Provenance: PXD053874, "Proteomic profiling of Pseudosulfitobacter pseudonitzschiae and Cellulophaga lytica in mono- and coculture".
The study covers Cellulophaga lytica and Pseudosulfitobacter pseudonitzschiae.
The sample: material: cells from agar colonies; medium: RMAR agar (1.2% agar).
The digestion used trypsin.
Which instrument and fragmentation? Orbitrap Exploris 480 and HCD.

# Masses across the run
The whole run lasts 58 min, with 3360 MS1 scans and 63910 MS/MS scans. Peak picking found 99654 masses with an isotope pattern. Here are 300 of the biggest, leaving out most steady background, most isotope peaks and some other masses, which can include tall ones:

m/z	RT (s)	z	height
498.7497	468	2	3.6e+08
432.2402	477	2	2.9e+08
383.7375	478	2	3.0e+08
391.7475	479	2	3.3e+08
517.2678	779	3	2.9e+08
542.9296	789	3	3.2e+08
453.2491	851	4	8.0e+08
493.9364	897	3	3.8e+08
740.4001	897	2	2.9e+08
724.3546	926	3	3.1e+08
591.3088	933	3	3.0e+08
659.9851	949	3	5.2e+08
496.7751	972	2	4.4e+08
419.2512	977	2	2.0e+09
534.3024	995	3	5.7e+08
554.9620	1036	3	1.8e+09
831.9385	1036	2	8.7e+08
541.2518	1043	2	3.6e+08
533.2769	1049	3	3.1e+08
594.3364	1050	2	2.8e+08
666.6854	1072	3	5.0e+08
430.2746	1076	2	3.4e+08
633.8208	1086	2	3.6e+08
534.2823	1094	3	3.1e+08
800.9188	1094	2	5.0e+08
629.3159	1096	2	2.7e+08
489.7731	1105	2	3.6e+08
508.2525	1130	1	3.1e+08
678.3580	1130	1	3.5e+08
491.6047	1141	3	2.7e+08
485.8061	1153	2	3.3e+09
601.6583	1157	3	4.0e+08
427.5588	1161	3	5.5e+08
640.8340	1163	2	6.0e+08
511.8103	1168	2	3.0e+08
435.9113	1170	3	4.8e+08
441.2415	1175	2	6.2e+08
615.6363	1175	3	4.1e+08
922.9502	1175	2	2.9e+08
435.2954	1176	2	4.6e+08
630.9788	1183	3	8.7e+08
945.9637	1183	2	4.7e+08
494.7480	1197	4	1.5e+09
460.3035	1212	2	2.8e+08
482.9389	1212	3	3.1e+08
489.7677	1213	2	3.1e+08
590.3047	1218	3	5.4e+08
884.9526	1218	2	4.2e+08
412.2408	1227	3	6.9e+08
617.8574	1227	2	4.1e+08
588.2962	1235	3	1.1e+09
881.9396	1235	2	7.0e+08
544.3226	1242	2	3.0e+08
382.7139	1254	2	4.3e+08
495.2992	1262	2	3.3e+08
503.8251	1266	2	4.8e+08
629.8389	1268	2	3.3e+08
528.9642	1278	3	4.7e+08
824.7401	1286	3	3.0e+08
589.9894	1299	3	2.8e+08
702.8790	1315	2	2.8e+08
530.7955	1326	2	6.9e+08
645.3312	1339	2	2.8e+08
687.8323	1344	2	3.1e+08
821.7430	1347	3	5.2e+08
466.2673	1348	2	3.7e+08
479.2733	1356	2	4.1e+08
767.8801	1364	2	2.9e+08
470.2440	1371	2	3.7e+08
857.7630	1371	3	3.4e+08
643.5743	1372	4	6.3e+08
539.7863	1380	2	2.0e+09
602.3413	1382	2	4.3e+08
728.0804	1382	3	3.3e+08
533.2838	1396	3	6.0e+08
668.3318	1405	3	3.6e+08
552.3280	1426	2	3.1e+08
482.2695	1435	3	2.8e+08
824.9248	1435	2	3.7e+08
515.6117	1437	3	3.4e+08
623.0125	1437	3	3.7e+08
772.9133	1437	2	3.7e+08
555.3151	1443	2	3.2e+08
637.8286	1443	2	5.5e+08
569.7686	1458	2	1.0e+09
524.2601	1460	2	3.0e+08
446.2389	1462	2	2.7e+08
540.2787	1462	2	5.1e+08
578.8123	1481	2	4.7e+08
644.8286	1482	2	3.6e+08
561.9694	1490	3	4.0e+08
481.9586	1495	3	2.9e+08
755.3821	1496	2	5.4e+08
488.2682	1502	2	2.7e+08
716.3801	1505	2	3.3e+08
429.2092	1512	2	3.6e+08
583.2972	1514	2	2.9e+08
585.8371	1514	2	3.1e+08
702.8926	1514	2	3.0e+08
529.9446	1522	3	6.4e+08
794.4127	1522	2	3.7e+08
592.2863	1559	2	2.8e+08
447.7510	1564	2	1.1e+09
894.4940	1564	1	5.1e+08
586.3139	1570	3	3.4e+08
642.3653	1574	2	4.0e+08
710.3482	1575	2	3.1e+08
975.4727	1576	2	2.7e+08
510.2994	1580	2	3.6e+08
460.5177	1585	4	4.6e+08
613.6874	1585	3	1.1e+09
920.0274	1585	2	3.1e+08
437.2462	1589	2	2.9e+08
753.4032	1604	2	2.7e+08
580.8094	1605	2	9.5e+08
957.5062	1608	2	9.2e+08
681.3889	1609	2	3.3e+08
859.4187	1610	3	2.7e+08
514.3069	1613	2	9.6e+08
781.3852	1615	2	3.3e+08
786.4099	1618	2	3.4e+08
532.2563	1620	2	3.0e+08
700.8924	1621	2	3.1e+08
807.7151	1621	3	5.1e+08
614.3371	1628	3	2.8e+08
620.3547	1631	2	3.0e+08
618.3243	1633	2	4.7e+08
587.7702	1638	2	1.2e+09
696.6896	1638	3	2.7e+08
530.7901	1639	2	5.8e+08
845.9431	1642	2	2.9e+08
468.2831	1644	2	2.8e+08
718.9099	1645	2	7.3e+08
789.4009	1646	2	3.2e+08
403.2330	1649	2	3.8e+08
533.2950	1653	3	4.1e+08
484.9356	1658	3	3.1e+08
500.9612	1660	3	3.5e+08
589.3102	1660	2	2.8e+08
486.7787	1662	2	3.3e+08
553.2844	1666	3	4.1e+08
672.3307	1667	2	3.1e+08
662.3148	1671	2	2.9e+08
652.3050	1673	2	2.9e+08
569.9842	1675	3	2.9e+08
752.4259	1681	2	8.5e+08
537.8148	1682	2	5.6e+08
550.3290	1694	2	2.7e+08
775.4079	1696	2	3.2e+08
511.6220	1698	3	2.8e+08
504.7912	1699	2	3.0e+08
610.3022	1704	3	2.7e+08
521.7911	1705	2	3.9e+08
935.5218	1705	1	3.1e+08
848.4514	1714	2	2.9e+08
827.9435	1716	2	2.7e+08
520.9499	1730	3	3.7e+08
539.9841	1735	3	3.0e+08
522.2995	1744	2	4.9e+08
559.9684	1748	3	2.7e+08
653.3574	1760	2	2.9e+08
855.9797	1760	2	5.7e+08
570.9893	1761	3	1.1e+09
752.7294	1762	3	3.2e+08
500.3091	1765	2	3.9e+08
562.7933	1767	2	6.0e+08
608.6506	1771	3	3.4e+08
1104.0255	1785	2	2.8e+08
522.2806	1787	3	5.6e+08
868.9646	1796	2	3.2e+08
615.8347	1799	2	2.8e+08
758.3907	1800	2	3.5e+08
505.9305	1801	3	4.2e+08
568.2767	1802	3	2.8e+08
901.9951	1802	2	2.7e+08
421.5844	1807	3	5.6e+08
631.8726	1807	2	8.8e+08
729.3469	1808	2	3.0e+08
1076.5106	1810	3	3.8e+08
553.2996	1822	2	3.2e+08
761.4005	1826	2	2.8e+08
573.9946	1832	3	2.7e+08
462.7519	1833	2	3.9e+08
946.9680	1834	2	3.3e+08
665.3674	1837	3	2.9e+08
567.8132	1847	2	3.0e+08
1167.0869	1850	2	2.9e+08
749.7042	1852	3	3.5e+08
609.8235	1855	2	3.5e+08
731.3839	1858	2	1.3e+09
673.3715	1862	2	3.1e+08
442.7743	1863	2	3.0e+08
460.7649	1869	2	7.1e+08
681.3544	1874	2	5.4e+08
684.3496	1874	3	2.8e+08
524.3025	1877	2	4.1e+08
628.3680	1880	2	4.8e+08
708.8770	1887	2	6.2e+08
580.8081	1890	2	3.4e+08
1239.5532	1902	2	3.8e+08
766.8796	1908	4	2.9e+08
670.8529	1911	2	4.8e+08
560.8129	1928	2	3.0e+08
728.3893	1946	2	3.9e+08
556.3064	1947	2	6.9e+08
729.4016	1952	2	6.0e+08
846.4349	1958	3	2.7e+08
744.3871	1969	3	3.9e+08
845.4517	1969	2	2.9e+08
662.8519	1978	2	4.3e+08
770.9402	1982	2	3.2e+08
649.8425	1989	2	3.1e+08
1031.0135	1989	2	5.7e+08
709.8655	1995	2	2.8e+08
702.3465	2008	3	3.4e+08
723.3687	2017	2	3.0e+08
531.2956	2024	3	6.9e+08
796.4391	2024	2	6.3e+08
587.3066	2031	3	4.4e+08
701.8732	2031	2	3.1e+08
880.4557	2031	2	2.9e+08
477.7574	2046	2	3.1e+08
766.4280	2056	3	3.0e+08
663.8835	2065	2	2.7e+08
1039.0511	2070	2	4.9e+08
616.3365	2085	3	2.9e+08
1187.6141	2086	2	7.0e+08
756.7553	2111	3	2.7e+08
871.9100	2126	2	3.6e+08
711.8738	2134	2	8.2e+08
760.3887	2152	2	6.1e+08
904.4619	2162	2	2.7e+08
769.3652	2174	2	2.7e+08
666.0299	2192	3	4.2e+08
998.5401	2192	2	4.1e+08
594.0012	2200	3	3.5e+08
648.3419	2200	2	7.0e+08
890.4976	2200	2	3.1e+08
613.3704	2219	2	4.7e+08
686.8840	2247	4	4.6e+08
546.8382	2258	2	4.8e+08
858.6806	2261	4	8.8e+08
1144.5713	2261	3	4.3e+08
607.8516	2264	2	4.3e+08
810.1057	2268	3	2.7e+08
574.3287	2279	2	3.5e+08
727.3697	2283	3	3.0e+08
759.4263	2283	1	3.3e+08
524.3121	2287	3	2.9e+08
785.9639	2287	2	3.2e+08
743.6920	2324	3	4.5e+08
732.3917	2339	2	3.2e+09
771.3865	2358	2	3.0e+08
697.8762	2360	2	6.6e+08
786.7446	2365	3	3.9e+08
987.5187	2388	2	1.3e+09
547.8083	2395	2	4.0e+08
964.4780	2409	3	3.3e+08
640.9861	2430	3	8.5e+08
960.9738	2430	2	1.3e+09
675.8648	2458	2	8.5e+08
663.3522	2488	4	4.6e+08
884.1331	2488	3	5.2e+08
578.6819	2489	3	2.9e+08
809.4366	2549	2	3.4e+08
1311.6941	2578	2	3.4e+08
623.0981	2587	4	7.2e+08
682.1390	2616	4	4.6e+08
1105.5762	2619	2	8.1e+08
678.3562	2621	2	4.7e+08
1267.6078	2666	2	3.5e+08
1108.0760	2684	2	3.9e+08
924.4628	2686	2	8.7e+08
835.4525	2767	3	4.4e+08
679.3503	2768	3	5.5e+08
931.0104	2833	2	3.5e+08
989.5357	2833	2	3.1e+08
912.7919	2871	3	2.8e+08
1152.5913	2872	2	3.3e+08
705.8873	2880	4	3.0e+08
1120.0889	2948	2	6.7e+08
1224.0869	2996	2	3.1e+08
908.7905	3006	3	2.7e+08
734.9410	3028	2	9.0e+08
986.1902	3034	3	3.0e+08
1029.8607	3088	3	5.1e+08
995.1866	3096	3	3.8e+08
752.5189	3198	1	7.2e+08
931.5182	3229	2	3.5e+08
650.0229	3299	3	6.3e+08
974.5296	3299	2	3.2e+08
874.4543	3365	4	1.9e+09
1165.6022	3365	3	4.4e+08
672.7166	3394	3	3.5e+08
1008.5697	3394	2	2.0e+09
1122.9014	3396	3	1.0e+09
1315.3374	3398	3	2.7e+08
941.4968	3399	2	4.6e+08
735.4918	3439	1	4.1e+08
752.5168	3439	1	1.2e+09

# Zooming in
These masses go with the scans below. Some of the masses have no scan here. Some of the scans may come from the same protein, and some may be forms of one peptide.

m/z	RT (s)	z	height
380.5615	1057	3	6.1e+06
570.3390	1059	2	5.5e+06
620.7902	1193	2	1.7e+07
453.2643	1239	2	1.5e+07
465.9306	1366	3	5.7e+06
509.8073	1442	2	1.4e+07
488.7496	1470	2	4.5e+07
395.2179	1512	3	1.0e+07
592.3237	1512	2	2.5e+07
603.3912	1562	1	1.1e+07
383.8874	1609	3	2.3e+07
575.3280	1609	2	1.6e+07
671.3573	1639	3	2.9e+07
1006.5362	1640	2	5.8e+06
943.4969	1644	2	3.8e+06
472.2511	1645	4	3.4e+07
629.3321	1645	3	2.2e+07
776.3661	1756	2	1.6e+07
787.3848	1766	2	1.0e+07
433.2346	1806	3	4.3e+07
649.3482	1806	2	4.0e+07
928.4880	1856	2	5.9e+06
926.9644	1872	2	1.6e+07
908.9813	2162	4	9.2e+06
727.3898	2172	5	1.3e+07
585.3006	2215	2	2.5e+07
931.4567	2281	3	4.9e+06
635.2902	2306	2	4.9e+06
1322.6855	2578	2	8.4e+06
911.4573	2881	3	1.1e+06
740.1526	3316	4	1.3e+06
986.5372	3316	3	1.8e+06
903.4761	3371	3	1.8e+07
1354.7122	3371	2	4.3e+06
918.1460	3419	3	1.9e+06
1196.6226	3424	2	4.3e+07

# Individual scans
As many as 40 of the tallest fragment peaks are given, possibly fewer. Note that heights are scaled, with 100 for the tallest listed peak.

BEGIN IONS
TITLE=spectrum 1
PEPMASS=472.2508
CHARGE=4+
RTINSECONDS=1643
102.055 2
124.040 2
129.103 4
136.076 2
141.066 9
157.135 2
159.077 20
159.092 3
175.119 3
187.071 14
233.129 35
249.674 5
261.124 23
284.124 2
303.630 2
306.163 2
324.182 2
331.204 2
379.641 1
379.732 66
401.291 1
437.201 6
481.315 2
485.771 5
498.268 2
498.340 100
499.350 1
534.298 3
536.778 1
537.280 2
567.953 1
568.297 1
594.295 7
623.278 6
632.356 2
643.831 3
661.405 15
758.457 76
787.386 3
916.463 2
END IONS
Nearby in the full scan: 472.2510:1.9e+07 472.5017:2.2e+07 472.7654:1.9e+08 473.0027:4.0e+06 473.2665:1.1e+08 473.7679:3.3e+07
What it could be: {"ALKGETVDRPPVWMMR": 0.90}
What each peak is: [(102.055, "E immonium"), (157.135, "a(2)"), (159.092, "W immonium"), (175.119, "y(1)"), (303.630, "y(4)-NH3^2"), (306.163, "y(2)"), (324.182, "b(9)^3"), (437.201, "y(3)"), (485.771, "b(9)^2"), (534.298, "b(10)^2"), (536.778, "y(8)^2"), (537.280, "y(8)^2+i"), (567.953, "y(14)^3"), (594.295, "y(9)^2"), (623.278, "y(4)"), (632.356, "b(12)^2"), (643.831, "y(10)^2"), (787.386, "y(13)^2"), (916.463, "y(7)")]

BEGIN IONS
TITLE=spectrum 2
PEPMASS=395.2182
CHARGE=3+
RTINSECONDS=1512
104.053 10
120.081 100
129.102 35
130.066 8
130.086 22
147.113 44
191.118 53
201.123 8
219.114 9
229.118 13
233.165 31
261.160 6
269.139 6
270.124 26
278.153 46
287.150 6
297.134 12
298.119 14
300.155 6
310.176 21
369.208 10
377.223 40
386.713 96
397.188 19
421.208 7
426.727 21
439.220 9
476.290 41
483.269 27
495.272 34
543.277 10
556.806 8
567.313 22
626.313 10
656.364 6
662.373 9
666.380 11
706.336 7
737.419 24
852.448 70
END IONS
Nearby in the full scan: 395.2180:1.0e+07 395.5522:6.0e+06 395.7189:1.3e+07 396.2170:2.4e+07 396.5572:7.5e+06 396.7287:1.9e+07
What it could be: {"AFIDAVKEYK": 0.99}
What each peak is: [(120.081, "F immonium"), (129.102, "y(1)-H2O"), (130.086, "y(1)-NH3"), (147.113, "y(1)"), (191.118, "a(2)"), (201.123, "internal-ID-CO"), (219.114, "b(2)"), (229.118, "internal-ID"), (233.165, "internal-FI-CO"), (261.160, "internal-FI"), (300.155, "internal-IDA"), (310.176, "y(2)"), (421.208, "y(3)-H2O"), (426.727, "y(7)^2"), (439.220, "y(3)"), (483.269, "y(8)^2"), (556.806, "y(9)^2"), (567.313, "y(4)"), (666.380, "y(5)"), (737.419, "y(6)"), (852.448, "y(7)")]

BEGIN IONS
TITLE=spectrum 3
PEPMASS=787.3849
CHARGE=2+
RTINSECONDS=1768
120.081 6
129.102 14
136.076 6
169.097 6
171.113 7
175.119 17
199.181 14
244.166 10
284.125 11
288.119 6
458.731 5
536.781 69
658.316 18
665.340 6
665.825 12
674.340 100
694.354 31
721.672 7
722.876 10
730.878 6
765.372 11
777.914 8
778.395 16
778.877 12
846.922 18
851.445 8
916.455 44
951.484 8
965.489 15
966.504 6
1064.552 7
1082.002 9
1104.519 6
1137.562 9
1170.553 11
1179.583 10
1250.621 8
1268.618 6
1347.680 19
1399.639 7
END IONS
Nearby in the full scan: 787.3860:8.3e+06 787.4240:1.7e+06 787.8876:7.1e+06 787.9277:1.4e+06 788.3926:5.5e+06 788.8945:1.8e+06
Relative to scan 1, this peptide measures about 312.22 Da lighter. Shared peaks include that scan's y(1), y(7) and y(8)^2.
What it could be: {"GETVDRPPVWMMR": 0.99}
What each peak is: [(175.119, "y(1)"), (288.119, "b(3)"), (458.731, "y(7)^2"), (536.781, "y(8)^2"), (658.316, "b(6)"), (694.354, "y(11)^2"), (778.877, "precursor-NH3^2"), (916.455, "y(7)"), (951.484, "b(9)"), (1137.562, "b(10)"), (1170.553, "y(9)-NH3"), (1268.618, "b(11)"), (1399.639, "b(12)")]

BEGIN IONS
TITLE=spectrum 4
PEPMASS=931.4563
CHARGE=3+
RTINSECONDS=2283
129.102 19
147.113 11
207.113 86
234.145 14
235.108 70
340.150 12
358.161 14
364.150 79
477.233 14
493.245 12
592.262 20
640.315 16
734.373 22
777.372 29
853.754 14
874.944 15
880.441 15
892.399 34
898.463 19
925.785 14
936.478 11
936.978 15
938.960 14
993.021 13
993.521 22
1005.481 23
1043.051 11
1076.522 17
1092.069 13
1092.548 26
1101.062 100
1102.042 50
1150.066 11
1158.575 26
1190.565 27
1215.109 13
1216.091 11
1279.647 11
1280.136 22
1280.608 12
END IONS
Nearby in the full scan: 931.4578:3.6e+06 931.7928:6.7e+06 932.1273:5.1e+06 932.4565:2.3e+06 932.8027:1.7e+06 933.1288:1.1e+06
What it could be: {"SFELDPNLKTQTDINAIDHFMQSK": 0.99}
What each peak is: [(129.102, "y(1)-H2O"), (147.113, "y(1)"), (207.113, "a(2)"), (234.145, "y(2)"), (235.108, "b(2)"), (340.150, "internal-ELD-H2O"), (358.161, "internal-ELD"), (364.150, "b(3)"), (477.233, "b(4)"), (493.245, "y(4)"), (592.262, "b(5)"), (640.315, "y(5)"), (777.372, "y(6)"), (892.399, "y(7)"), (925.785, "precursor-NH3^3"), (938.960, "y(16)^2"), (1005.481, "y(8)"), (1076.522, "y(9)"), (1092.548, "y(19)-NH3^2"), (1101.062, "y(19)^2"), (1150.066, "y(20)-NH3^2"), (1158.575, "y(20)^2"), (1190.565, "y(10)"), (1215.109, "y(21)^2"), (1216.091, "b(21)^2"), (1279.647, "y(22)^2")]

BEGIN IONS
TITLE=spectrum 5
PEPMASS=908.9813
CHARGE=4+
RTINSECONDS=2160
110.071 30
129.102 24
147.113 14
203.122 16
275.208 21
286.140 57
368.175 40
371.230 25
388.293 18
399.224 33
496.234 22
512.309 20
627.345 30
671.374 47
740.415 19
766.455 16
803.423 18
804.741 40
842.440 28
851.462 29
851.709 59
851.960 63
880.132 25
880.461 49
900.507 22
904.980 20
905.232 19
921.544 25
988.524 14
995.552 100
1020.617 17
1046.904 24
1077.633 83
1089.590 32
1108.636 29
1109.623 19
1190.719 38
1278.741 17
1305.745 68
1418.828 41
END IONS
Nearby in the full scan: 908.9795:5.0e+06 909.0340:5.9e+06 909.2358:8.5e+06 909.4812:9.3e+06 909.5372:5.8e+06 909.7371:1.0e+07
What it could be: {"MVHQMINEFGKDKYIVNLGHGILPNIPLENAK": 0.90}
What each peak is: [(110.071, "H immonium"), (129.102, "y(1)-H2O"), (147.113, "y(1)"), (203.122, "a(2)"), (368.175, "b(3)"), (496.234, "b(4)"), (671.374, "y(6)"), (766.455, "y(7)-H2O"), (804.741, "b(21)^3"), (842.440, "b(22)^3"), (851.462, "y(30)^4"), (851.709, "y(30)^4+i"), (851.960, "y(30)^4+2i"), (880.132, "b(23)^3"), (880.461, "b(23)^3+i"), (995.552, "y(9)"), (1108.636, "y(10)"), (1278.741, "y(12)")]
Probable second peptide in the scan: VGEILDLGVQYEIIKK (2+), giving y(2) 275.208, b(3) 286.140, y(3) 388.293, b(4) 399.224, b(5) 512.309, b(7) 740.415, y(7) 921.544, y(9) 1077.633, y(10) 1190.719, y(11) 1305.745, y(12) 1418.828

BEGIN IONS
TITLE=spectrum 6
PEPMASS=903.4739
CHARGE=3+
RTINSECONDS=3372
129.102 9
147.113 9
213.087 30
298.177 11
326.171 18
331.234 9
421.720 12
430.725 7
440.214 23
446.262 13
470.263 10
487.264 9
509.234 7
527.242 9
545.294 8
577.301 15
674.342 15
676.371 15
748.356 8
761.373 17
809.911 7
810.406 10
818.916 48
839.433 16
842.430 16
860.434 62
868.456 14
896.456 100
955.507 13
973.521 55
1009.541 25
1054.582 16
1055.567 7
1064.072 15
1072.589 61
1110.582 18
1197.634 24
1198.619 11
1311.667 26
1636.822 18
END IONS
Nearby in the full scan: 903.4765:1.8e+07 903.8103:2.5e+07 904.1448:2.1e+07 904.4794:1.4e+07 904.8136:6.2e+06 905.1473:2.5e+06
What it could be: {"TSKDLESVIVPDINSTLGYVMDAIK": 0.99}
What each peak is: [(129.102, "y(1)-H2O"), (147.113, "y(1)"), (213.087, "internal-PD"), (326.171, "internal-PDI"), (331.234, "y(3)"), (421.720, "b(8)-H2O^2"), (430.725, "b(8)^2"), (440.214, "y(8)-NH3^2"), (446.262, "y(4)"), (487.264, "b(9)^2"), (545.294, "b(5)"), (577.301, "y(5)"), (674.342, "b(6)"), (676.371, "y(6)"), (761.373, "b(7)"), (809.911, "y(15)-H2O^2"), (810.406, "y(15)-NH3^2"), (818.916, "y(15)^2"), (839.433, "y(7)"), (842.430, "b(8)-H2O"), (860.434, "b(8)"), (868.456, "y(16)^2"), (896.456, "y(8)"), (955.507, "b(9)-H2O"), (973.521, "b(9)"), (1009.541, "y(9)"), (1054.582, "b(10)-H2O"), (1055.567, "b(10)-NH3"), (1072.589, "b(10)"), (1110.582, "y(10)"), (1197.634, "y(11)"), (1311.667, "y(12)"), (1636.822, "y(15)")]

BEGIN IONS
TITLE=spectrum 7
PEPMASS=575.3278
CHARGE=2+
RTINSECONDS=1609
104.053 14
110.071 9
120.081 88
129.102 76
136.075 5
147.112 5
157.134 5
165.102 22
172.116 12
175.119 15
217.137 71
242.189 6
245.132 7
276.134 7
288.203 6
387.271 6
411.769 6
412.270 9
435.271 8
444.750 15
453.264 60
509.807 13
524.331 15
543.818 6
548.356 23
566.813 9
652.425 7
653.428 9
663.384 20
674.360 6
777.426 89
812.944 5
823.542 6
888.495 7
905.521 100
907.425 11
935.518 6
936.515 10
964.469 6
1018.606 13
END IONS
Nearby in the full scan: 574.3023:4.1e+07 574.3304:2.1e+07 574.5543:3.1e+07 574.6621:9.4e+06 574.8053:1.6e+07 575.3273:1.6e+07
What it could be: {"MIKNDLFLR": 0.99}
What each peak is: [(104.053, "M immonium"), (120.081, "F immonium"), (175.119, "y(1)"), (217.137, "a(2)"), (242.189, "internal-IK"), (245.132, "b(2)"), (288.203, "y(2)"), (435.271, "y(3)"), (444.750, "y(7)-NH3^2"), (453.264, "y(7)^2"), (509.807, "y(8)^2"), (548.356, "y(4)"), (566.813, "precursor-NH3^2"), (663.384, "y(5)"), (777.426, "y(6)"), (888.495, "y(7)-NH3"), (905.521, "y(7)"), (1018.606, "y(8)")]

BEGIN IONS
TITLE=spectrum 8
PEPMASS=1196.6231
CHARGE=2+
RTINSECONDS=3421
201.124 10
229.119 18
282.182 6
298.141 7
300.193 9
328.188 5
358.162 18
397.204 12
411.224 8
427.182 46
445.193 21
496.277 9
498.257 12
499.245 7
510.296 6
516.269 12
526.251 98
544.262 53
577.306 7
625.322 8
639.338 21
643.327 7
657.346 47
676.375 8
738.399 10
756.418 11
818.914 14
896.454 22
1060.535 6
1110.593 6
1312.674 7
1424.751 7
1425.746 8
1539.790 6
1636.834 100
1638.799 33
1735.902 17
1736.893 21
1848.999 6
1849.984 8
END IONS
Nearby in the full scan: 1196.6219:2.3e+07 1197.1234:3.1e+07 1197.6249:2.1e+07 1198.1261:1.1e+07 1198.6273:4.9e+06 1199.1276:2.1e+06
Against scan 6, the neutral mass is about 316.17 Da lighter. The peaks in common include that scan's y(5), y(6), y(8), y(10), y(15) and y(15)^2. Shifted by that mass: scan 6's b(5) to 229.119 (b(2) here), b(7) to 445.193 (b(4) here), b(8) to 544.262 (b(5) here), b(9) to 657.346 (b(6) here), b(10) to 756.418 (b(7) here).
What it could be: {"DLESVIVPDINSTLGYVMDAIK": 0.99}
What each peak is: [(201.124, "a(2)"), (229.119, "b(2)"), (282.182, "internal-SVI-H2O"), (300.193, "internal-SVI"), (358.162, "b(3)"), (427.182, "b(4)-H2O"), (445.193, "b(4)"), (516.269, "a(5)"), (526.251, "b(5)-H2O"), (544.262, "b(5)"), (577.306, "y(5)"), (639.338, "b(6)-H2O"), (657.346, "b(6)"), (676.375, "y(6)"), (738.399, "b(7)-H2O"), (756.418, "b(7)"), (818.914, "y(15)^2"), (896.454, "y(8)"), (1110.593, "y(10)"), (1424.751, "y(13)"), (1425.746, "y(13)+i"), (1539.790, "y(14)"), (1636.834, "y(15)"), (1735.902, "y(16)"), (1736.893, "y(16)+i"), (1848.999, "y(17)")]

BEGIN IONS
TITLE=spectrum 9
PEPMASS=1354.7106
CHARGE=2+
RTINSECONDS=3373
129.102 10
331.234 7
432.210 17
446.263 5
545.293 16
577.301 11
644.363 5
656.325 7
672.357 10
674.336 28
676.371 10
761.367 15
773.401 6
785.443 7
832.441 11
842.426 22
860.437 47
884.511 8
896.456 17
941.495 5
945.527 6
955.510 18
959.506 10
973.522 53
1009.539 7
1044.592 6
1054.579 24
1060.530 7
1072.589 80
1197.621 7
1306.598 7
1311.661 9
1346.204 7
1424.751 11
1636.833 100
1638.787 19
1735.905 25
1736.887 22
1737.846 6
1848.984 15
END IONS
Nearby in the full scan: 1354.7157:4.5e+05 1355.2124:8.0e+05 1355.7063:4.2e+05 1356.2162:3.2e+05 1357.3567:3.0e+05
The same neutral mass as scan 6, in a different charge state and at about the same time. Shared peaks include scan 6's y(4), y(5), y(6), y(8), y(9), y(11), y(12) and y(15).
What it could be: {"TSKDLESVIVPDINSTLGYVMDAIK": 0.99}
What each peak is: [(129.102, "y(1)-H2O"), (331.234, "y(3)"), (432.210, "b(4)"), (446.263, "y(4)"), (545.293, "b(5)"), (577.301, "y(5)"), (674.336, "b(6)"), (676.371, "y(6)"), (761.367, "b(7)"), (832.441, "a(8)"), (842.426, "b(8)-H2O"), (860.437, "b(8)"), (896.456, "y(8)"), (945.527, "a(9)"), (955.510, "b(9)-H2O"), (973.522, "b(9)"), (1009.539, "y(9)"), (1044.592, "a(10)"), (1054.579, "b(10)-H2O"), (1072.589, "b(10)"), (1197.621, "y(11)"), (1311.661, "y(12)"), (1346.204, "precursor-NH3^2"), (1424.751, "y(13)"), (1636.833, "y(15)"), (1735.905, "y(16)"), (1848.984, "y(17)")]

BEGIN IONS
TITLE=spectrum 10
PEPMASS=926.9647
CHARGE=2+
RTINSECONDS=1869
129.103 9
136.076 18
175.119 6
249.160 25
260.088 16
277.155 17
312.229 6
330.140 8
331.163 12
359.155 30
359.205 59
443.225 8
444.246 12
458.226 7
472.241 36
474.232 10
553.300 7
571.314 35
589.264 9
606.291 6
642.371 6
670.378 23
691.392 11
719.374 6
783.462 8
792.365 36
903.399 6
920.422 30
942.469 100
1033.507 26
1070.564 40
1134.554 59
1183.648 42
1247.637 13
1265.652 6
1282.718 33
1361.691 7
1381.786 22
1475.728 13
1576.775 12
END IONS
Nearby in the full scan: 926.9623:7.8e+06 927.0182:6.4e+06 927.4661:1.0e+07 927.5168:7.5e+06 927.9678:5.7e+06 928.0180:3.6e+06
What it could be: {"YLTGGNITLQGNFDPSR": 0.99}
What each peak is: [(136.076, "Y immonium"), (175.119, "y(1)"), (249.160, "a(2)"), (277.155, "b(2)"), (330.140, "internal-TGGN"), (359.205, "y(3)"), (474.232, "y(4)"), (589.264, "b(6)-NH3"), (606.291, "b(6)"), (719.374, "b(7)"), (792.365, "y(7)"), (903.399, "y(8)-NH3"), (920.422, "y(8)"), (1033.507, "y(9)"), (1134.554, "y(10)"), (1247.637, "y(11)"), (1361.691, "y(12)"), (1475.728, "y(14)"), (1576.775, "y(15)")]
Probable second peptide in the scan: SGDVLVVLKPGYISYSR (2+), giving b(3) 260.088, b(4) 359.155, b(5) 472.241, b(7) 670.378, b(8) 783.462, y(8) 942.469, y(9) 1070.564, y(10) 1183.648, y(11) 1282.718, y(12) 1381.786

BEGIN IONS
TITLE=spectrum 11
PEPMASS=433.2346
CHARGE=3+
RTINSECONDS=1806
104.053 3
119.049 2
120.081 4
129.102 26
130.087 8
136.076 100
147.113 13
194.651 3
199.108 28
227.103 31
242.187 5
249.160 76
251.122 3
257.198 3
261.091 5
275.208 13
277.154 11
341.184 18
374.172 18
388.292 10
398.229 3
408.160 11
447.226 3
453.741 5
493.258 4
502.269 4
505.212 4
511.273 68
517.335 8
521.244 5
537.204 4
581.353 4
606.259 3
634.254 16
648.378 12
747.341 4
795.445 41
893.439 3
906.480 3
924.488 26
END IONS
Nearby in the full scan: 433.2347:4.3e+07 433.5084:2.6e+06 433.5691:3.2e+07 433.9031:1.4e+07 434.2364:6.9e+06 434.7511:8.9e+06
What it could be: {"YLPEFMEIKK": 0.99}
What each peak is: [(104.053, "M immonium"), (120.081, "F immonium"), (129.102, "y(1)-H2O"), (130.087, "y(1)-NH3"), (136.076, "Y immonium"), (147.113, "y(1)"), (194.651, "y(3)^2"), (199.108, "internal-PE-CO"), (227.103, "internal-PE"), (242.187, "internal-IK"), (249.160, "a(2)"), (257.198, "y(2)-H2O"), (261.091, "internal-ME"), (275.208, "y(2)"), (277.154, "b(2)"), (341.184, "y(8)^3"), (374.172, "internal-PEF"), (388.292, "y(3)"), (398.229, "y(6)^2"), (408.160, "internal-EFM"), (453.741, "y(7)-H2O^2"), (502.269, "y(8)-H2O^2"), (505.212, "internal-PEFM"), (511.273, "y(8)^2"), (517.335, "y(4)"), (521.244, "internal-FMEI"), (537.204, "internal-EFME"), (634.254, "internal-PEFME"), (648.378, "y(5)"), (747.341, "internal-PEFMEI"), (795.445, "y(6)"), (906.480, "y(7)-H2O"), (924.488, "y(7)")]

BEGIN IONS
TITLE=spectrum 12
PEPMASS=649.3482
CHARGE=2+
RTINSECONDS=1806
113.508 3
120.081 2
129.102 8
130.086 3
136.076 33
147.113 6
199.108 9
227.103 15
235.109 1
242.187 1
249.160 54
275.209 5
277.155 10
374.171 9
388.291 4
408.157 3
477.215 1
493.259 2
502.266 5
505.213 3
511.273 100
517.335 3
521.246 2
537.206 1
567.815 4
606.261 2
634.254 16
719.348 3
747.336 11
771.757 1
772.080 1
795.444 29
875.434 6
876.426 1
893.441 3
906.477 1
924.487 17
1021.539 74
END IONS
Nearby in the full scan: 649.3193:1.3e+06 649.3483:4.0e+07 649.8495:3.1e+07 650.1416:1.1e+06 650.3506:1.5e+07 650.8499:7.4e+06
The same neutral mass as scan 11, at another charge and at about the same time. Recurring here: scan 11's b(2), y(1), y(2), y(3), y(4), y(6), y(7) and y(8)^2.
What it could be: {"YLPEFMEIKK": 0.99}
What each peak is: [(120.081, "F immonium"), (129.102, "y(1)-H2O"), (130.086, "y(1)-NH3"), (136.076, "Y immonium"), (147.113, "y(1)"), (199.108, "internal-PE-CO"), (227.103, "internal-PE"), (242.187, "internal-IK"), (249.160, "a(2)"), (275.209, "y(2)"), (277.155, "b(2)"), (374.171, "internal-PEF"), (388.291, "y(3)"), (408.157, "internal-EFM"), (502.266, "y(8)-H2O^2"), (505.213, "internal-PEFM"), (511.273, "y(8)^2"), (517.335, "y(4)"), (521.246, "internal-FMEI"), (537.206, "internal-EFME"), (567.815, "y(9)^2"), (634.254, "internal-PEFME"), (747.336, "internal-PEFMEI"), (795.444, "y(6)"), (906.477, "y(7)-H2O"), (924.487, "y(7)"), (1021.539, "y(8)")]

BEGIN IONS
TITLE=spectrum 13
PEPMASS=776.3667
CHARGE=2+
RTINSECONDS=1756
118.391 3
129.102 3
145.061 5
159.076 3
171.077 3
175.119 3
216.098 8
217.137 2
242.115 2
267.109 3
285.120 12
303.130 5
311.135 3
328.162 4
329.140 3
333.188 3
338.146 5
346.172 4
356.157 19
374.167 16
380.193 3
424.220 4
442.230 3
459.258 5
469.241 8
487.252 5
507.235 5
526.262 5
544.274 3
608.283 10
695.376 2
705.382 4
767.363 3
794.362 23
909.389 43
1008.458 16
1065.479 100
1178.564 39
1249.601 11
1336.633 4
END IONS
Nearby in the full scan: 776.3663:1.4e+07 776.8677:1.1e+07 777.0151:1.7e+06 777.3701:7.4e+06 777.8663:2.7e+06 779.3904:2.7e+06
What it could be: {"SGASALGVDWTC[+71.0371]SAR": 0.90}
What each peak is: [(145.061, "b(2)"), (159.076, "internal-AS"), (175.119, "y(1)"), (216.098, "b(3)"), (285.120, "b(4)-H2O"), (303.130, "b(4)"), (333.188, "y(3)"), (346.172, "a(5)"), (356.157, "b(5)-H2O"), (374.167, "b(5)"), (459.258, "a(6)"), (469.241, "b(6)-H2O"), (487.252, "b(6)"), (507.235, "y(4)"), (526.262, "b(7)-H2O"), (544.274, "b(7)"), (608.283, "y(5)"), (767.363, "precursor-H2O^2"), (794.362, "y(6)"), (909.389, "y(7)"), (1008.458, "y(8)"), (1065.479, "y(9)"), (1178.564, "y(10)"), (1249.601, "y(11)"), (1336.633, "y(12)")]

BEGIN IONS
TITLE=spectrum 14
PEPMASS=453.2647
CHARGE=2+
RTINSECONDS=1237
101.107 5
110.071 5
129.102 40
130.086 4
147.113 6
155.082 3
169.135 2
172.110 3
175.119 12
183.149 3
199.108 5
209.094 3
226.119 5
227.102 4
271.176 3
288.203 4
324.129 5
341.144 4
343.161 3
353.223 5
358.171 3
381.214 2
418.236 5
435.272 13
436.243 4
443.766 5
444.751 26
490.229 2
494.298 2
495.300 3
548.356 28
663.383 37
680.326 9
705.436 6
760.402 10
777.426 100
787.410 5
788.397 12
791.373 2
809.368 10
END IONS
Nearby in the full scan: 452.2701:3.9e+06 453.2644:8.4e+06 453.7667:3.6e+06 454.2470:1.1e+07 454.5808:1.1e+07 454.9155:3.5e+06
Relative to scan 7, this peptide measures about 244.13 Da lighter. Recurring here: that scan's y(1), y(2), y(3), y(4), y(5) and y(6).
What it could be: {"KNDLFLR": 0.99}
What each peak is: [(101.107, "a(1)"), (175.119, "y(1)"), (226.119, "b(2)-NH3"), (271.176, "y(2)-NH3"), (288.203, "y(2)"), (341.144, "b(3)-NH3"), (343.161, "internal-NDL"), (358.171, "b(3)"), (435.272, "y(3)"), (444.751, "precursor-NH3^2"), (490.229, "internal-NDLF"), (548.356, "y(4)"), (663.383, "y(5)"), (760.402, "y(6)-NH3"), (777.426, "y(6)")]

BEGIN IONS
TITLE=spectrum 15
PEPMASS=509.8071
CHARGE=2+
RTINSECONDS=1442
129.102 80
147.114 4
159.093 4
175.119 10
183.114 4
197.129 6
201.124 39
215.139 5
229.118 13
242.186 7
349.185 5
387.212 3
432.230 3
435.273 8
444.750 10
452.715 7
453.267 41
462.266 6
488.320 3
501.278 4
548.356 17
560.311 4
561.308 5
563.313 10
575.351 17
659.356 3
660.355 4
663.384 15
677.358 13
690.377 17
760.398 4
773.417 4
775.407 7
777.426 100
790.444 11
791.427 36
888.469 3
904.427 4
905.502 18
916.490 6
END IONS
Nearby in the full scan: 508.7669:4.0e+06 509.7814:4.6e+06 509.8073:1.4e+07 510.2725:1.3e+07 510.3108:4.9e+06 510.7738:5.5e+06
Relative to scan 14, this peptide measures about 113.08 Da heavier. Recurring here: scan 14's y(1), y(3), y(4), y(5) and y(6).
What it could be: {"IKNDLFLR": 0.99}
What each peak is: [(175.119, "y(1)"), (242.186, "b(2)"), (435.273, "y(3)"), (444.750, "y(7)-NH3^2"), (453.267, "y(7)^2"), (548.356, "y(4)"), (663.384, "y(5)"), (760.398, "y(6)-NH3"), (777.426, "y(6)")]
Probable second peptide in the scan: DLTDSTVLR (2+), giving b(2) 229.118, y(4) 488.320, y(5) 575.351, y(6) 690.377, y(7) 791.427

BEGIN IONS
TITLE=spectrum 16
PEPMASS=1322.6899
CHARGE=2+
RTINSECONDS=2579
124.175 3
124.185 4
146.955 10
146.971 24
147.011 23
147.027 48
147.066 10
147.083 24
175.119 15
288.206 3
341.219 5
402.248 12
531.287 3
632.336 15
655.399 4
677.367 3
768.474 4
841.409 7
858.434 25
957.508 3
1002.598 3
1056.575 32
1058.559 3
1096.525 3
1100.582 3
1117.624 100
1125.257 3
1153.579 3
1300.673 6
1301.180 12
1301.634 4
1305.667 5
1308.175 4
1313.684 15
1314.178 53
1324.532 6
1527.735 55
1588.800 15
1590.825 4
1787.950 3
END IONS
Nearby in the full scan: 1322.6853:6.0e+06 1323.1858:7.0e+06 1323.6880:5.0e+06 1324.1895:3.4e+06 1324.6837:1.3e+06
What it could be: unidentified

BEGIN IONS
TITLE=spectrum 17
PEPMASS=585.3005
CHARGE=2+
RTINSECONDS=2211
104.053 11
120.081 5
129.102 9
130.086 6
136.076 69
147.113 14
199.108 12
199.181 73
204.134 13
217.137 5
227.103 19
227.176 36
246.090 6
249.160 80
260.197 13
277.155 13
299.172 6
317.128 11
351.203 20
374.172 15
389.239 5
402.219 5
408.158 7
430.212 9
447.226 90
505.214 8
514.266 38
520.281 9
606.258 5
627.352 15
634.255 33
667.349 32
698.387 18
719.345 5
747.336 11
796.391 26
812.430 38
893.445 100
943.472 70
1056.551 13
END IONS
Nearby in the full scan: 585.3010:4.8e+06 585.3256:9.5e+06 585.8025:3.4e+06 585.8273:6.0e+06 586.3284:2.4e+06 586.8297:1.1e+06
Compared with scan 12, this peptide measures about 128.10 Da lighter. The peaks in common include that scan's b(2) and y(1). Shifted by that mass: that scan's y(3) to 260.197 (y(2) here), y(4) to 389.239 (y(3) here), y(6) to 667.349 (y(5) here), y(7) to 796.391 (y(6) here), y(8) to 893.445 (y(7) here).
What it could be: {"YLPEFMEIK": 0.99}
What each peak is: [(104.053, "M immonium"), (120.081, "F immonium"), (129.102, "y(1)-H2O"), (130.086, "y(1)-NH3"), (136.076, "Y immonium"), (147.113, "y(1)"), (199.108, "internal-PE-CO"), (227.103, "internal-PE"), (249.160, "a(2)"), (260.197, "y(2)"), (277.155, "b(2)"), (374.172, "internal-PEF"), (389.239, "y(3)"), (408.158, "internal-EFM"), (447.226, "y(7)^2"), (505.214, "internal-PEFM"), (520.281, "y(4)"), (634.255, "internal-PEFME"), (667.349, "y(5)"), (747.336, "internal-PEFMEI"), (796.391, "y(6)"), (893.445, "y(7)")]
Probable second peptide in the scan: LLMNAIYFGK (2+), giving y(2) 204.134, b(2) 227.176, y(3) 351.203, y(4) 514.266, y(5) 627.352, y(6) 698.387, y(7) 812.430, y(8) 943.472, y(9) 1056.551

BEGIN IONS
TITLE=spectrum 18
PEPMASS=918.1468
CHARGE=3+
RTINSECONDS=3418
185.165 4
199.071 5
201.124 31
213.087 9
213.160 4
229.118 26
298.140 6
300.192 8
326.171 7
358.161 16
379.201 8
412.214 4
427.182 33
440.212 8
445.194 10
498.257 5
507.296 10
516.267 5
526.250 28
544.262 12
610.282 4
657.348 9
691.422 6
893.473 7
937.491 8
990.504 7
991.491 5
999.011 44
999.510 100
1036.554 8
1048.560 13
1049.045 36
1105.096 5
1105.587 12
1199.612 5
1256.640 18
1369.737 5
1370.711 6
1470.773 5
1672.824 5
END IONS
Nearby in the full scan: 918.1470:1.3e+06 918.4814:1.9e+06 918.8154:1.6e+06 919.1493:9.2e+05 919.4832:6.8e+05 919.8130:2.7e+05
Compared with scan 8, this peptide measures about 360.19 Da heavier. The peaks in common include that scan's b(2), b(3), b(4), b(5) and b(6). Shifted by that mass, divided by the ion's charge: scan 8's y(5) to 937.491 (y(8) here), y(6) to 1036.554 (y(9) here), y(8) to 1256.640 (y(11) here), y(10) to 1470.773 (y(13) here), y(15)^2 to 999.011 (y(18)^2 here).
What it could be: {"DLESVIVPDINSTLGYVMDAIKMTK": 0.99}
What each peak is: [(185.165, "internal-VI-CO"), (201.124, "a(2)"), (213.087, "internal-PD"), (213.160, "internal-VI"), (229.118, "b(2)"), (300.192, "internal-SVI"), (326.171, "internal-PDI"), (358.161, "b(3)"), (379.201, "y(3)"), (427.182, "b(4)-H2O"), (440.212, "internal-PDIN"), (445.194, "b(4)"), (507.296, "y(4)"), (516.267, "a(5)"), (526.250, "b(5)-H2O"), (544.262, "b(5)"), (657.348, "b(6)"), (691.422, "y(6)"), (937.491, "y(8)"), (990.504, "y(18)-NH3^2"), (999.011, "y(18)^2"), (999.510, "y(18)^2+i"), (1036.554, "y(9)"), (1105.096, "y(20)^2"), (1199.612, "y(10)"), (1256.640, "y(11)"), (1470.773, "y(13)")]

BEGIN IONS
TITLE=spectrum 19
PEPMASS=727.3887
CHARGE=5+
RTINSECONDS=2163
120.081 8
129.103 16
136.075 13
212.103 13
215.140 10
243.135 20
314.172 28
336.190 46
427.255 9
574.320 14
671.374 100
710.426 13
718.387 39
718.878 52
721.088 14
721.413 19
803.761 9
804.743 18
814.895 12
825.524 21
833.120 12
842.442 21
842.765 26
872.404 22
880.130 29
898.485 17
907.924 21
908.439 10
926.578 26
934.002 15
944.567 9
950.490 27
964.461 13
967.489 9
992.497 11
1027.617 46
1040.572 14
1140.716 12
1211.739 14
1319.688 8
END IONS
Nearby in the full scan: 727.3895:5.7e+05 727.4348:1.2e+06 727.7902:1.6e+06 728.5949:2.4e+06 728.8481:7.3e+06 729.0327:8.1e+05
Same neutral mass as scan 5, in a different charge state and at about the same time. The peaks in common include scan 5's b(21)^3, b(22)^3, b(23)^3 and y(6).
What it could be: {"MVHQMINEFGKDKYIVNLGHGILPNIPLENAK": 0.90}
What each peak is: [(120.081, "F immonium"), (129.103, "y(1)-H2O"), (136.075, "Y immonium"), (336.190, "y(6)^2"), (574.320, "y(5)"), (671.374, "y(6)"), (804.743, "b(21)^3"), (842.442, "b(22)^3"), (880.130, "b(23)^3"), (950.490, "b(25)^3"), (967.489, "b(16)^2"), (1319.688, "b(23)^2")]

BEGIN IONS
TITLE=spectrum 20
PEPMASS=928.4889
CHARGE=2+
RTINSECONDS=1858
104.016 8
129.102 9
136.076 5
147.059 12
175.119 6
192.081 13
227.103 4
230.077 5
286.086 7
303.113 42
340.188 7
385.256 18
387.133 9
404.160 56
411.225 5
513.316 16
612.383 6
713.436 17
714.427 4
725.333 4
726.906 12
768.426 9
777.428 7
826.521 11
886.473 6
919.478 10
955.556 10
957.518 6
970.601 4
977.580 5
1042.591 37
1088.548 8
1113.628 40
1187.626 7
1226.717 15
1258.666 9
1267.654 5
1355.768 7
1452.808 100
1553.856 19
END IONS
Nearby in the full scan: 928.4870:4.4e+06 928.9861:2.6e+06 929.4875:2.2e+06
What it could be: {"C[+71.0371]QTPELASEITVQPIR": 0.90}
What each peak is: [(147.059, "a(1)"), (175.119, "y(1)"), (227.103, "internal-PE"), (286.086, "b(2)-NH3"), (303.113, "b(2)"), (340.188, "internal-PEL"), (385.256, "y(3)"), (387.133, "b(3)-NH3"), (404.160, "b(3)"), (411.225, "internal-PELA"), (513.316, "y(4)"), (612.383, "y(5)"), (713.436, "y(6)"), (725.333, "b(6)-H2O"), (726.906, "y(13)^2"), (768.426, "y(14)-H2O^2"), (777.428, "y(14)^2"), (826.521, "y(7)"), (919.478, "precursor-H2O^2"), (955.556, "y(8)"), (1042.591, "y(9)"), (1113.628, "y(10)"), (1226.717, "y(11)"), (1355.768, "y(12)"), (1452.808, "y(13)"), (1553.856, "y(14)")]

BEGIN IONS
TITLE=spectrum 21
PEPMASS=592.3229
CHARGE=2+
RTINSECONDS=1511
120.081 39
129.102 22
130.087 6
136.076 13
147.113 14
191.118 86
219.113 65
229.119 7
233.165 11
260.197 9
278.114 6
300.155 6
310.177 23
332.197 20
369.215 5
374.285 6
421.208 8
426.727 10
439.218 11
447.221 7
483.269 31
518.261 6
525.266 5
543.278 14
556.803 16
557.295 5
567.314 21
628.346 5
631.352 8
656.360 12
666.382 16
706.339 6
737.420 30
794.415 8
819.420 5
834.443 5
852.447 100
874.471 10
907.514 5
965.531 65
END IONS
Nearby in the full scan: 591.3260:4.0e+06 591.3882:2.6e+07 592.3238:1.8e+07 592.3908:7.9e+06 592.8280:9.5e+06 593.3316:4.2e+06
Same neutral mass as scan 2, in a different charge state and at about the same time. Recurring here: scan 2's y(3), y(4), y(5), y(6), y(7), y(7)^2, y(8)^2 and y(9)^2.
What it could be: {"AFIDAVKEYK": 0.99}
What each peak is: [(120.081, "F immonium"), (129.102, "y(1)-H2O"), (130.087, "y(1)-NH3"), (136.076, "Y immonium"), (147.113, "y(1)"), (191.118, "a(2)"), (219.113, "b(2)"), (229.119, "internal-ID"), (300.155, "internal-IDA"), (310.177, "y(2)"), (332.197, "b(3)"), (369.215, "y(6)^2"), (421.208, "y(3)-H2O"), (426.727, "y(7)^2"), (439.218, "y(3)"), (447.221, "b(4)"), (483.269, "y(8)^2"), (518.261, "b(5)"), (556.803, "y(9)^2"), (567.314, "y(4)"), (666.382, "y(5)"), (737.420, "y(6)"), (834.443, "y(7)-H2O"), (852.447, "y(7)"), (874.471, "b(8)"), (965.531, "y(8)")]

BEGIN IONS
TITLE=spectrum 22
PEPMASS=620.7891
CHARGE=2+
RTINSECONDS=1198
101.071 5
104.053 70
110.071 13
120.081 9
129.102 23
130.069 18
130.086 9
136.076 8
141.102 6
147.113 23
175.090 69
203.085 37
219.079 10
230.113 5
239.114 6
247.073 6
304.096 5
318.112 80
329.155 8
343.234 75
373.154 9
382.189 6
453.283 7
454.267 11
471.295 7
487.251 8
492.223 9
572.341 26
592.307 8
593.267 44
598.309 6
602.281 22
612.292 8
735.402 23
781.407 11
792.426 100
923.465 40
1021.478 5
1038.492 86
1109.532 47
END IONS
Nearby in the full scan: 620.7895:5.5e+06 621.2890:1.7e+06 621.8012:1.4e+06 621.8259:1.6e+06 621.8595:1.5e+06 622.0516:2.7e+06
What it could be: no reliable match

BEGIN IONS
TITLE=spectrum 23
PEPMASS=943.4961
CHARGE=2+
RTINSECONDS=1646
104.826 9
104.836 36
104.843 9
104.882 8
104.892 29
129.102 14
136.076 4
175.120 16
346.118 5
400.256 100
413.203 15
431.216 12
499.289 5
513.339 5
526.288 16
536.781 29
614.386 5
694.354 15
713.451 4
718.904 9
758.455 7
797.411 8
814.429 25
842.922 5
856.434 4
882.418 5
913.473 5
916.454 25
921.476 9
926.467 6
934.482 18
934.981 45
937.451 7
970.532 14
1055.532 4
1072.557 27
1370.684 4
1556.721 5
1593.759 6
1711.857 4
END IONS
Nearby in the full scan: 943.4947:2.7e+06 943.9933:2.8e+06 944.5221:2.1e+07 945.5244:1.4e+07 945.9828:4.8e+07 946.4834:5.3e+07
Same neutral mass as scan 1, at another charge and at about the same time. Shared peaks include scan 1's y(1), y(7) and y(8)^2.
What it could be: {"ALKGETVDRPPVWMMR": 0.90}
What each peak is: [(175.120, "y(1)"), (499.289, "b(5)"), (536.781, "y(8)^2"), (694.354, "y(11)^2"), (797.411, "b(8)-NH3"), (814.429, "b(8)"), (842.922, "y(14)-NH3^2"), (856.434, "b(15)^2"), (916.454, "y(7)"), (934.482, "precursor-H2O^2"), (934.981, "precursor-NH3^2"), (970.532, "b(9)"), (1055.532, "y(8)-NH3"), (1072.557, "y(8)"), (1370.684, "y(11)-NH3"), (1556.721, "y(13)-NH3"), (1711.857, "b(15)")]

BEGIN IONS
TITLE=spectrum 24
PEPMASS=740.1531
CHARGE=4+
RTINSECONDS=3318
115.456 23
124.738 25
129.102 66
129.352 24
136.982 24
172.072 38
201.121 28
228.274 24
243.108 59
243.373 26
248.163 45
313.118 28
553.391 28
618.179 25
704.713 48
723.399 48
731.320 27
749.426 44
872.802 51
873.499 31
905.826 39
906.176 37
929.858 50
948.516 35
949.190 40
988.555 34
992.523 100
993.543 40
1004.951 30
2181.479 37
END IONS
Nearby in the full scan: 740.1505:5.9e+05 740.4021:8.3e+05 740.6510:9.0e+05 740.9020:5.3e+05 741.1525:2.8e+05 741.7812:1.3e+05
What it could be: {"NGAVDYILKPVDIEELEAAIDKAIETK": 0.90}
What each peak is: [(129.102, "y(1)-H2O"), (172.072, "b(2)"), (243.108, "b(3)"), (248.163, "y(2)"), (704.713, "y(19)^3"), (872.802, "y(23)^3"), (905.826, "y(24)^3"), (948.516, "y(26)^3"), (988.555, "y(9)"), (992.523, "y(18)^2")]

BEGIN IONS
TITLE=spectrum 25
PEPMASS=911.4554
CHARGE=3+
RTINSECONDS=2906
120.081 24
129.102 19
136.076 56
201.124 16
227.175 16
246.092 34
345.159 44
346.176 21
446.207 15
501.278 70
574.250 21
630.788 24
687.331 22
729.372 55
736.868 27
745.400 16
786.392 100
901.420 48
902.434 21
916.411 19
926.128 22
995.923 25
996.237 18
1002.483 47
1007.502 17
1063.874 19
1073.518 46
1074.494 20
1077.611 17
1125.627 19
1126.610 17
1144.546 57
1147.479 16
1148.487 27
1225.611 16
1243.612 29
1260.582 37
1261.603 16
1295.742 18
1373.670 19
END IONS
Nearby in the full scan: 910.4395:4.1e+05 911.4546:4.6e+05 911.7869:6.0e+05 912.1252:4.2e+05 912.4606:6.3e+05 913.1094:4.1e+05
What it could be: unidentified

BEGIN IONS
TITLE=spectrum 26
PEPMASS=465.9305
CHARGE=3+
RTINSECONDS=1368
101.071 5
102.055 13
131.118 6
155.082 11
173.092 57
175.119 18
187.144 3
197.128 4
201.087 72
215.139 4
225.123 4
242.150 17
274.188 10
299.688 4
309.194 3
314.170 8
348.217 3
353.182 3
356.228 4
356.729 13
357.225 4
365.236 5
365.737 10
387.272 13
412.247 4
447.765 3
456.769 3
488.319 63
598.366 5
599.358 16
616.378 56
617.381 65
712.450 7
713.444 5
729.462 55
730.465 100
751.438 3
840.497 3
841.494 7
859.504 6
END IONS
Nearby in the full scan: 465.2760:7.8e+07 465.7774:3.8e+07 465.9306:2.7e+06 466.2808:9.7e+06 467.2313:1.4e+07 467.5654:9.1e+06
What it could be: {"ITDTTIAYLKEK": 0.60}
What each peak is: [(102.055, "E immonium"), (187.144, "a(2)"), (197.128, "b(2)-H2O"), (215.139, "b(2)"), (751.438, "y(6)")]
Probable second peptide in the scan: AELQTLVR (2+), giving y(1) 175.119, b(2) 201.087, y(2) 274.188, b(3) 314.170, y(3) 387.272, y(4) 488.319, y(5) 616.378, y(6) 729.462

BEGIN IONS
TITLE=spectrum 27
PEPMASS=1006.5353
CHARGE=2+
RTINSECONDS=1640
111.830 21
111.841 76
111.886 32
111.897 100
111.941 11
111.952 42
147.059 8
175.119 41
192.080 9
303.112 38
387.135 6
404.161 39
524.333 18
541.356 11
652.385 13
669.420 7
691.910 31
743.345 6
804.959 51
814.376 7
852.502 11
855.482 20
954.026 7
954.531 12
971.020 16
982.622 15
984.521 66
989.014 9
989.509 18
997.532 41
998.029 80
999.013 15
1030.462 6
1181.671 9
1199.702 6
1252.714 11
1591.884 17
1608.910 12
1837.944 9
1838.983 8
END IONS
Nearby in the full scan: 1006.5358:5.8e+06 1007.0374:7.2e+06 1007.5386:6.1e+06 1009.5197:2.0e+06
Relative to scan 20, this peptide measures about 156.09 Da heavier. Recurring here: scan 20's b(2), b(3) and y(1). Moved by the same mass, divided by the ion's charge: that scan's y(3) to 541.356 (y(4) here), y(4) to 669.420 (y(5) here), y(7) to 982.622 (y(8) here), y(13) to 1608.910 (y(14) here), y(13)^2 to 804.959 (y(14)^2 here).
What it could be: {"C[+71.0371]QTPELASEITVQPIRR": 0.90}
What each peak is: [(147.059, "a(1)"), (175.119, "y(1)"), (303.112, "b(2)"), (387.135, "b(3)-NH3"), (404.161, "b(3)"), (524.333, "y(4)-NH3"), (541.356, "y(4)"), (652.385, "y(5)-NH3"), (669.420, "y(5)"), (691.910, "y(12)^2"), (743.345, "b(6)"), (804.959, "y(14)^2"), (814.376, "b(7)"), (852.502, "y(7)-NH3"), (855.482, "y(15)^2"), (982.622, "y(8)"), (997.532, "precursor-H2O^2"), (998.029, "precursor-NH3^2"), (1030.462, "b(9)"), (1181.671, "y(10)-NH3"), (1252.714, "y(11)-NH3"), (1591.884, "y(14)-NH3"), (1608.910, "y(14)"), (1837.944, "b(16)")]

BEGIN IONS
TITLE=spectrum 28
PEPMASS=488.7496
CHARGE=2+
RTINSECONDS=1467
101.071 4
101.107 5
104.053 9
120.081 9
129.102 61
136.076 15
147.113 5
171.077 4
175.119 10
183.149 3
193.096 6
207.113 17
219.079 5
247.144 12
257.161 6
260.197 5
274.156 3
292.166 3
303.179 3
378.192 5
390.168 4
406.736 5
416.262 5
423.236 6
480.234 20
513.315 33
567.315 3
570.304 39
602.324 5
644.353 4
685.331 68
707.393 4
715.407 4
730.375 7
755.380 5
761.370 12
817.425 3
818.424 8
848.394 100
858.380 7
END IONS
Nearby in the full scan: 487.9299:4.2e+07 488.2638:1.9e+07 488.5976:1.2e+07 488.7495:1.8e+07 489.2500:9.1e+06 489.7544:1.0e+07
What it could be: {"KYDFFTR": 0.99}
What each peak is: [(101.107, "a(1)"), (120.081, "F immonium"), (136.076, "Y immonium"), (175.119, "y(1)"), (274.156, "b(2)-H2O"), (292.166, "b(2)"), (390.168, "b(3)-NH3"), (423.236, "y(3)"), (480.234, "precursor-NH3^2"), (570.304, "y(4)"), (685.331, "y(5)"), (848.394, "y(6)")]
Probable second peptide in the scan: KIGFEGGQMPLQR (3+), giving y(2) 303.179, y(3) 416.262, y(4) 513.315, y(5) 644.353, b(8) 817.425

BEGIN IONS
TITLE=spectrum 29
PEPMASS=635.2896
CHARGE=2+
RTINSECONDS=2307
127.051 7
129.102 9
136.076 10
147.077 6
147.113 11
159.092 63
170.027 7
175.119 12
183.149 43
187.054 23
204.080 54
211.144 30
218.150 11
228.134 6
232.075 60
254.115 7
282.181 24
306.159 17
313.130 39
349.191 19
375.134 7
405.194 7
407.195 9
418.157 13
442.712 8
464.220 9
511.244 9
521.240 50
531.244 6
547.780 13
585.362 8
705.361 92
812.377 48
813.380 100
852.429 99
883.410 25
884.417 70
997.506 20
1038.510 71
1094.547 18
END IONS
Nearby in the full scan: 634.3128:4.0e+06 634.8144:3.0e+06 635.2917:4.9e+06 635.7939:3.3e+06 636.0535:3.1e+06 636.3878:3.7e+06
What it could be: {"GC[+71.0371]WFALGDMAK": 0.90}
What each peak is: [(129.102, "y(1)-H2O"), (147.113, "y(1)"), (159.092, "W immonium"), (204.080, "a(2)"), (218.150, "y(2)"), (232.075, "b(2)"), (349.191, "y(3)"), (375.134, "internal-GDMA"), (405.194, "internal-WFA"), (418.157, "b(3)"), (464.220, "y(4)"), (511.244, "y(9)-NH3^2"), (521.240, "y(5)"), (705.361, "y(7)"), (852.429, "y(8)"), (1038.510, "y(9)")]

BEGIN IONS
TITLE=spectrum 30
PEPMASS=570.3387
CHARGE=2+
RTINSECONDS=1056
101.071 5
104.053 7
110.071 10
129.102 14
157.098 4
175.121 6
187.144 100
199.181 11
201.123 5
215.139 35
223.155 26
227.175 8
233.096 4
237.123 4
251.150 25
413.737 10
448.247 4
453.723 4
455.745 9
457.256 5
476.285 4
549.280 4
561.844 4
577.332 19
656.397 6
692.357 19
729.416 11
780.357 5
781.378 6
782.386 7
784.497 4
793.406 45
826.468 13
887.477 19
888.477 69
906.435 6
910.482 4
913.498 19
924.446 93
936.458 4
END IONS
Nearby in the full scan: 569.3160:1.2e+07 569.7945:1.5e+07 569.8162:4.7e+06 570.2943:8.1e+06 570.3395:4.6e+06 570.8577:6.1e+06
What it could be: {"LLSPPEDIKK": 0.90}
What each peak is: [(129.102, "y(1)-H2O"), (199.181, "a(2)"), (227.175, "b(2)"), (413.737, "y(7)^2"), (448.247, "y(8)-H2O^2"), (457.256, "y(8)^2"), (729.416, "y(6)"), (826.468, "y(7)"), (913.498, "y(8)")]
Probable second peptide in the scan: TIMTDTTVTR (2+), giving y(1) 175.121, b(2) 215.139, y(4) 476.285, y(5) 577.332, y(6) 692.357, y(7) 793.406, y(8) 924.446

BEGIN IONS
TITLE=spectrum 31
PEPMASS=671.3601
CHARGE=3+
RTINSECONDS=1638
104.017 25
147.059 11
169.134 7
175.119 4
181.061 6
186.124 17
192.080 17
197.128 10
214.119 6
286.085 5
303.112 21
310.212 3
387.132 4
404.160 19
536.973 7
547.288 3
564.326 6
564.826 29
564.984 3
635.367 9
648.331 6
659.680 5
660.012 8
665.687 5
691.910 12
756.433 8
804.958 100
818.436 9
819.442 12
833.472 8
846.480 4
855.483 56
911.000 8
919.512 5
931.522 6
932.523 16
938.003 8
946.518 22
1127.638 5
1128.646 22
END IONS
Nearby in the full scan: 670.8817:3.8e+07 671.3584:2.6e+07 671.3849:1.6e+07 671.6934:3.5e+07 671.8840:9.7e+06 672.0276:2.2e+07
Same neutral mass as scan 27, at another charge and at about the same time. The peaks in common include that scan's b(2), b(3), y(1), y(12)^2, y(14)^2 and y(15)^2.
What it could be: {"C[+71.0371]QTPELASEITVQPIRR": 0.90}
What each peak is: [(147.059, "a(1)"), (175.119, "y(1)"), (286.085, "b(2)-NH3"), (303.112, "b(2)"), (387.132, "b(3)-NH3"), (404.160, "b(3)"), (536.973, "y(14)^3"), (635.367, "y(11)^2"), (665.687, "precursor-NH3^3"), (691.910, "y(12)^2"), (756.433, "y(13)^2"), (804.958, "y(14)^2"), (846.480, "y(15)-H2O^2"), (855.483, "y(15)^2"), (911.000, "y(16)-NH3^2"), (919.512, "y(16)^2")]
Probable second peptide in the scan: NVPVLGITGTGGAGK (2+), giving b(2) 214.119, y(7) 547.288, y(8) 648.331, y(10) 818.436, y(11) 931.522, y(13) 1127.638

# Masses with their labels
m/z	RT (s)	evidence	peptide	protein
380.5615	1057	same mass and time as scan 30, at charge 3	LLSPPEDIKK	hemE
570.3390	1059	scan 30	LLSPPEDIKK	hemE
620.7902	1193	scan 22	unassigned	-
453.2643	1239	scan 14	KNDLFLR	hemE
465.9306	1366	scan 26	ITDTTIAYLKEK (uncertain)	hemE, if the peptide is right
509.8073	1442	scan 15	IKNDLFLR	hemE
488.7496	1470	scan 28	KYDFFTR	hemE
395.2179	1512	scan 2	AFIDAVKEYK	hemE
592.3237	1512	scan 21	AFIDAVKEYK	hemE
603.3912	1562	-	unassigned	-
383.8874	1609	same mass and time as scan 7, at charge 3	MIKNDLFLR	hemE
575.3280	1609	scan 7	MIKNDLFLR	hemE
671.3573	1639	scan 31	C[+71.0371]QTPELASEITVQPIRR	hemE
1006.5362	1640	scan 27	C[+71.0371]QTPELASEITVQPIRR	hemE
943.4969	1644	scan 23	ALKGETVDRPPVWMMR	hemE
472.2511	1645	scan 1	ALKGETVDRPPVWMMR	hemE
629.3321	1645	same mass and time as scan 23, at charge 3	ALKGETVDRPPVWMMR	hemE
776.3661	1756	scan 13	SGASALGVDWTC[+71.0371]SAR	hemE
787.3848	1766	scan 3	GETVDRPPVWMMR	hemE
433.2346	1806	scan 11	YLPEFMEIKK	hemE
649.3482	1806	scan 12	YLPEFMEIKK	hemE
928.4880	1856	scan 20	C[+71.0371]QTPELASEITVQPIR	hemE
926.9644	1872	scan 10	YLTGGNITLQGNFDPSR	hemE
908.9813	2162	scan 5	MVHQMINEFGKDKYIVNLGHGILPNIPLENAK	hemE
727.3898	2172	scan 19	MVHQMINEFGKDKYIVNLGHGILPNIPLENAK	hemE
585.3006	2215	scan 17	YLPEFMEIK	hemE
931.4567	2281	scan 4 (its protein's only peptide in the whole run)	SFELDPNLKTQTDINAIDHFMQSK	DSBA oxidoreductase (F0RA84) (rests on one peptide)
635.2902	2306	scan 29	GC[+71.0371]WFALGDMAK	hemE
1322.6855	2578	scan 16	unassigned	-
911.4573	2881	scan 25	unassigned	-
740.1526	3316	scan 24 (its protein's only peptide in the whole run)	NGAVDYILKPVDIEELEAAIDKAIETK	Two component transcriptional regulator, LytTR family (F0RGH2) (rests on one peptide)
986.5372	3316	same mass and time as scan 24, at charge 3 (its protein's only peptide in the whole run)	NGAVDYILKPVDIEELEAAIDKAIETK	Two component transcriptional regulator, LytTR family (F0RGH2) (rests on one peptide)
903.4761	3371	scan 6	TSKDLESVIVPDINSTLGYVMDAIK	hemE
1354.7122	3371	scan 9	TSKDLESVIVPDINSTLGYVMDAIK	hemE
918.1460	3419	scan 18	DLESVIVPDINSTLGYVMDAIKMTK	hemE
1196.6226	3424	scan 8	DLESVIVPDINSTLGYVMDAIK	hemE

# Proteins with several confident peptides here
- Scans 1, 2, 3, 5, 6, 7, 8, 9, 10, 11, 12, 13, 14, 15, 17, 18, 19, 20, 21, 23, 27, 28, 29, 30 and 31: 19 peptides of Uroporphyrinogen decarboxylase (hemE, F0R9P1). These scans cover residues 1-25, 30-63, 102-129, 243-268 and 272-340 of its 342 residues. Scan 26 may belong here too.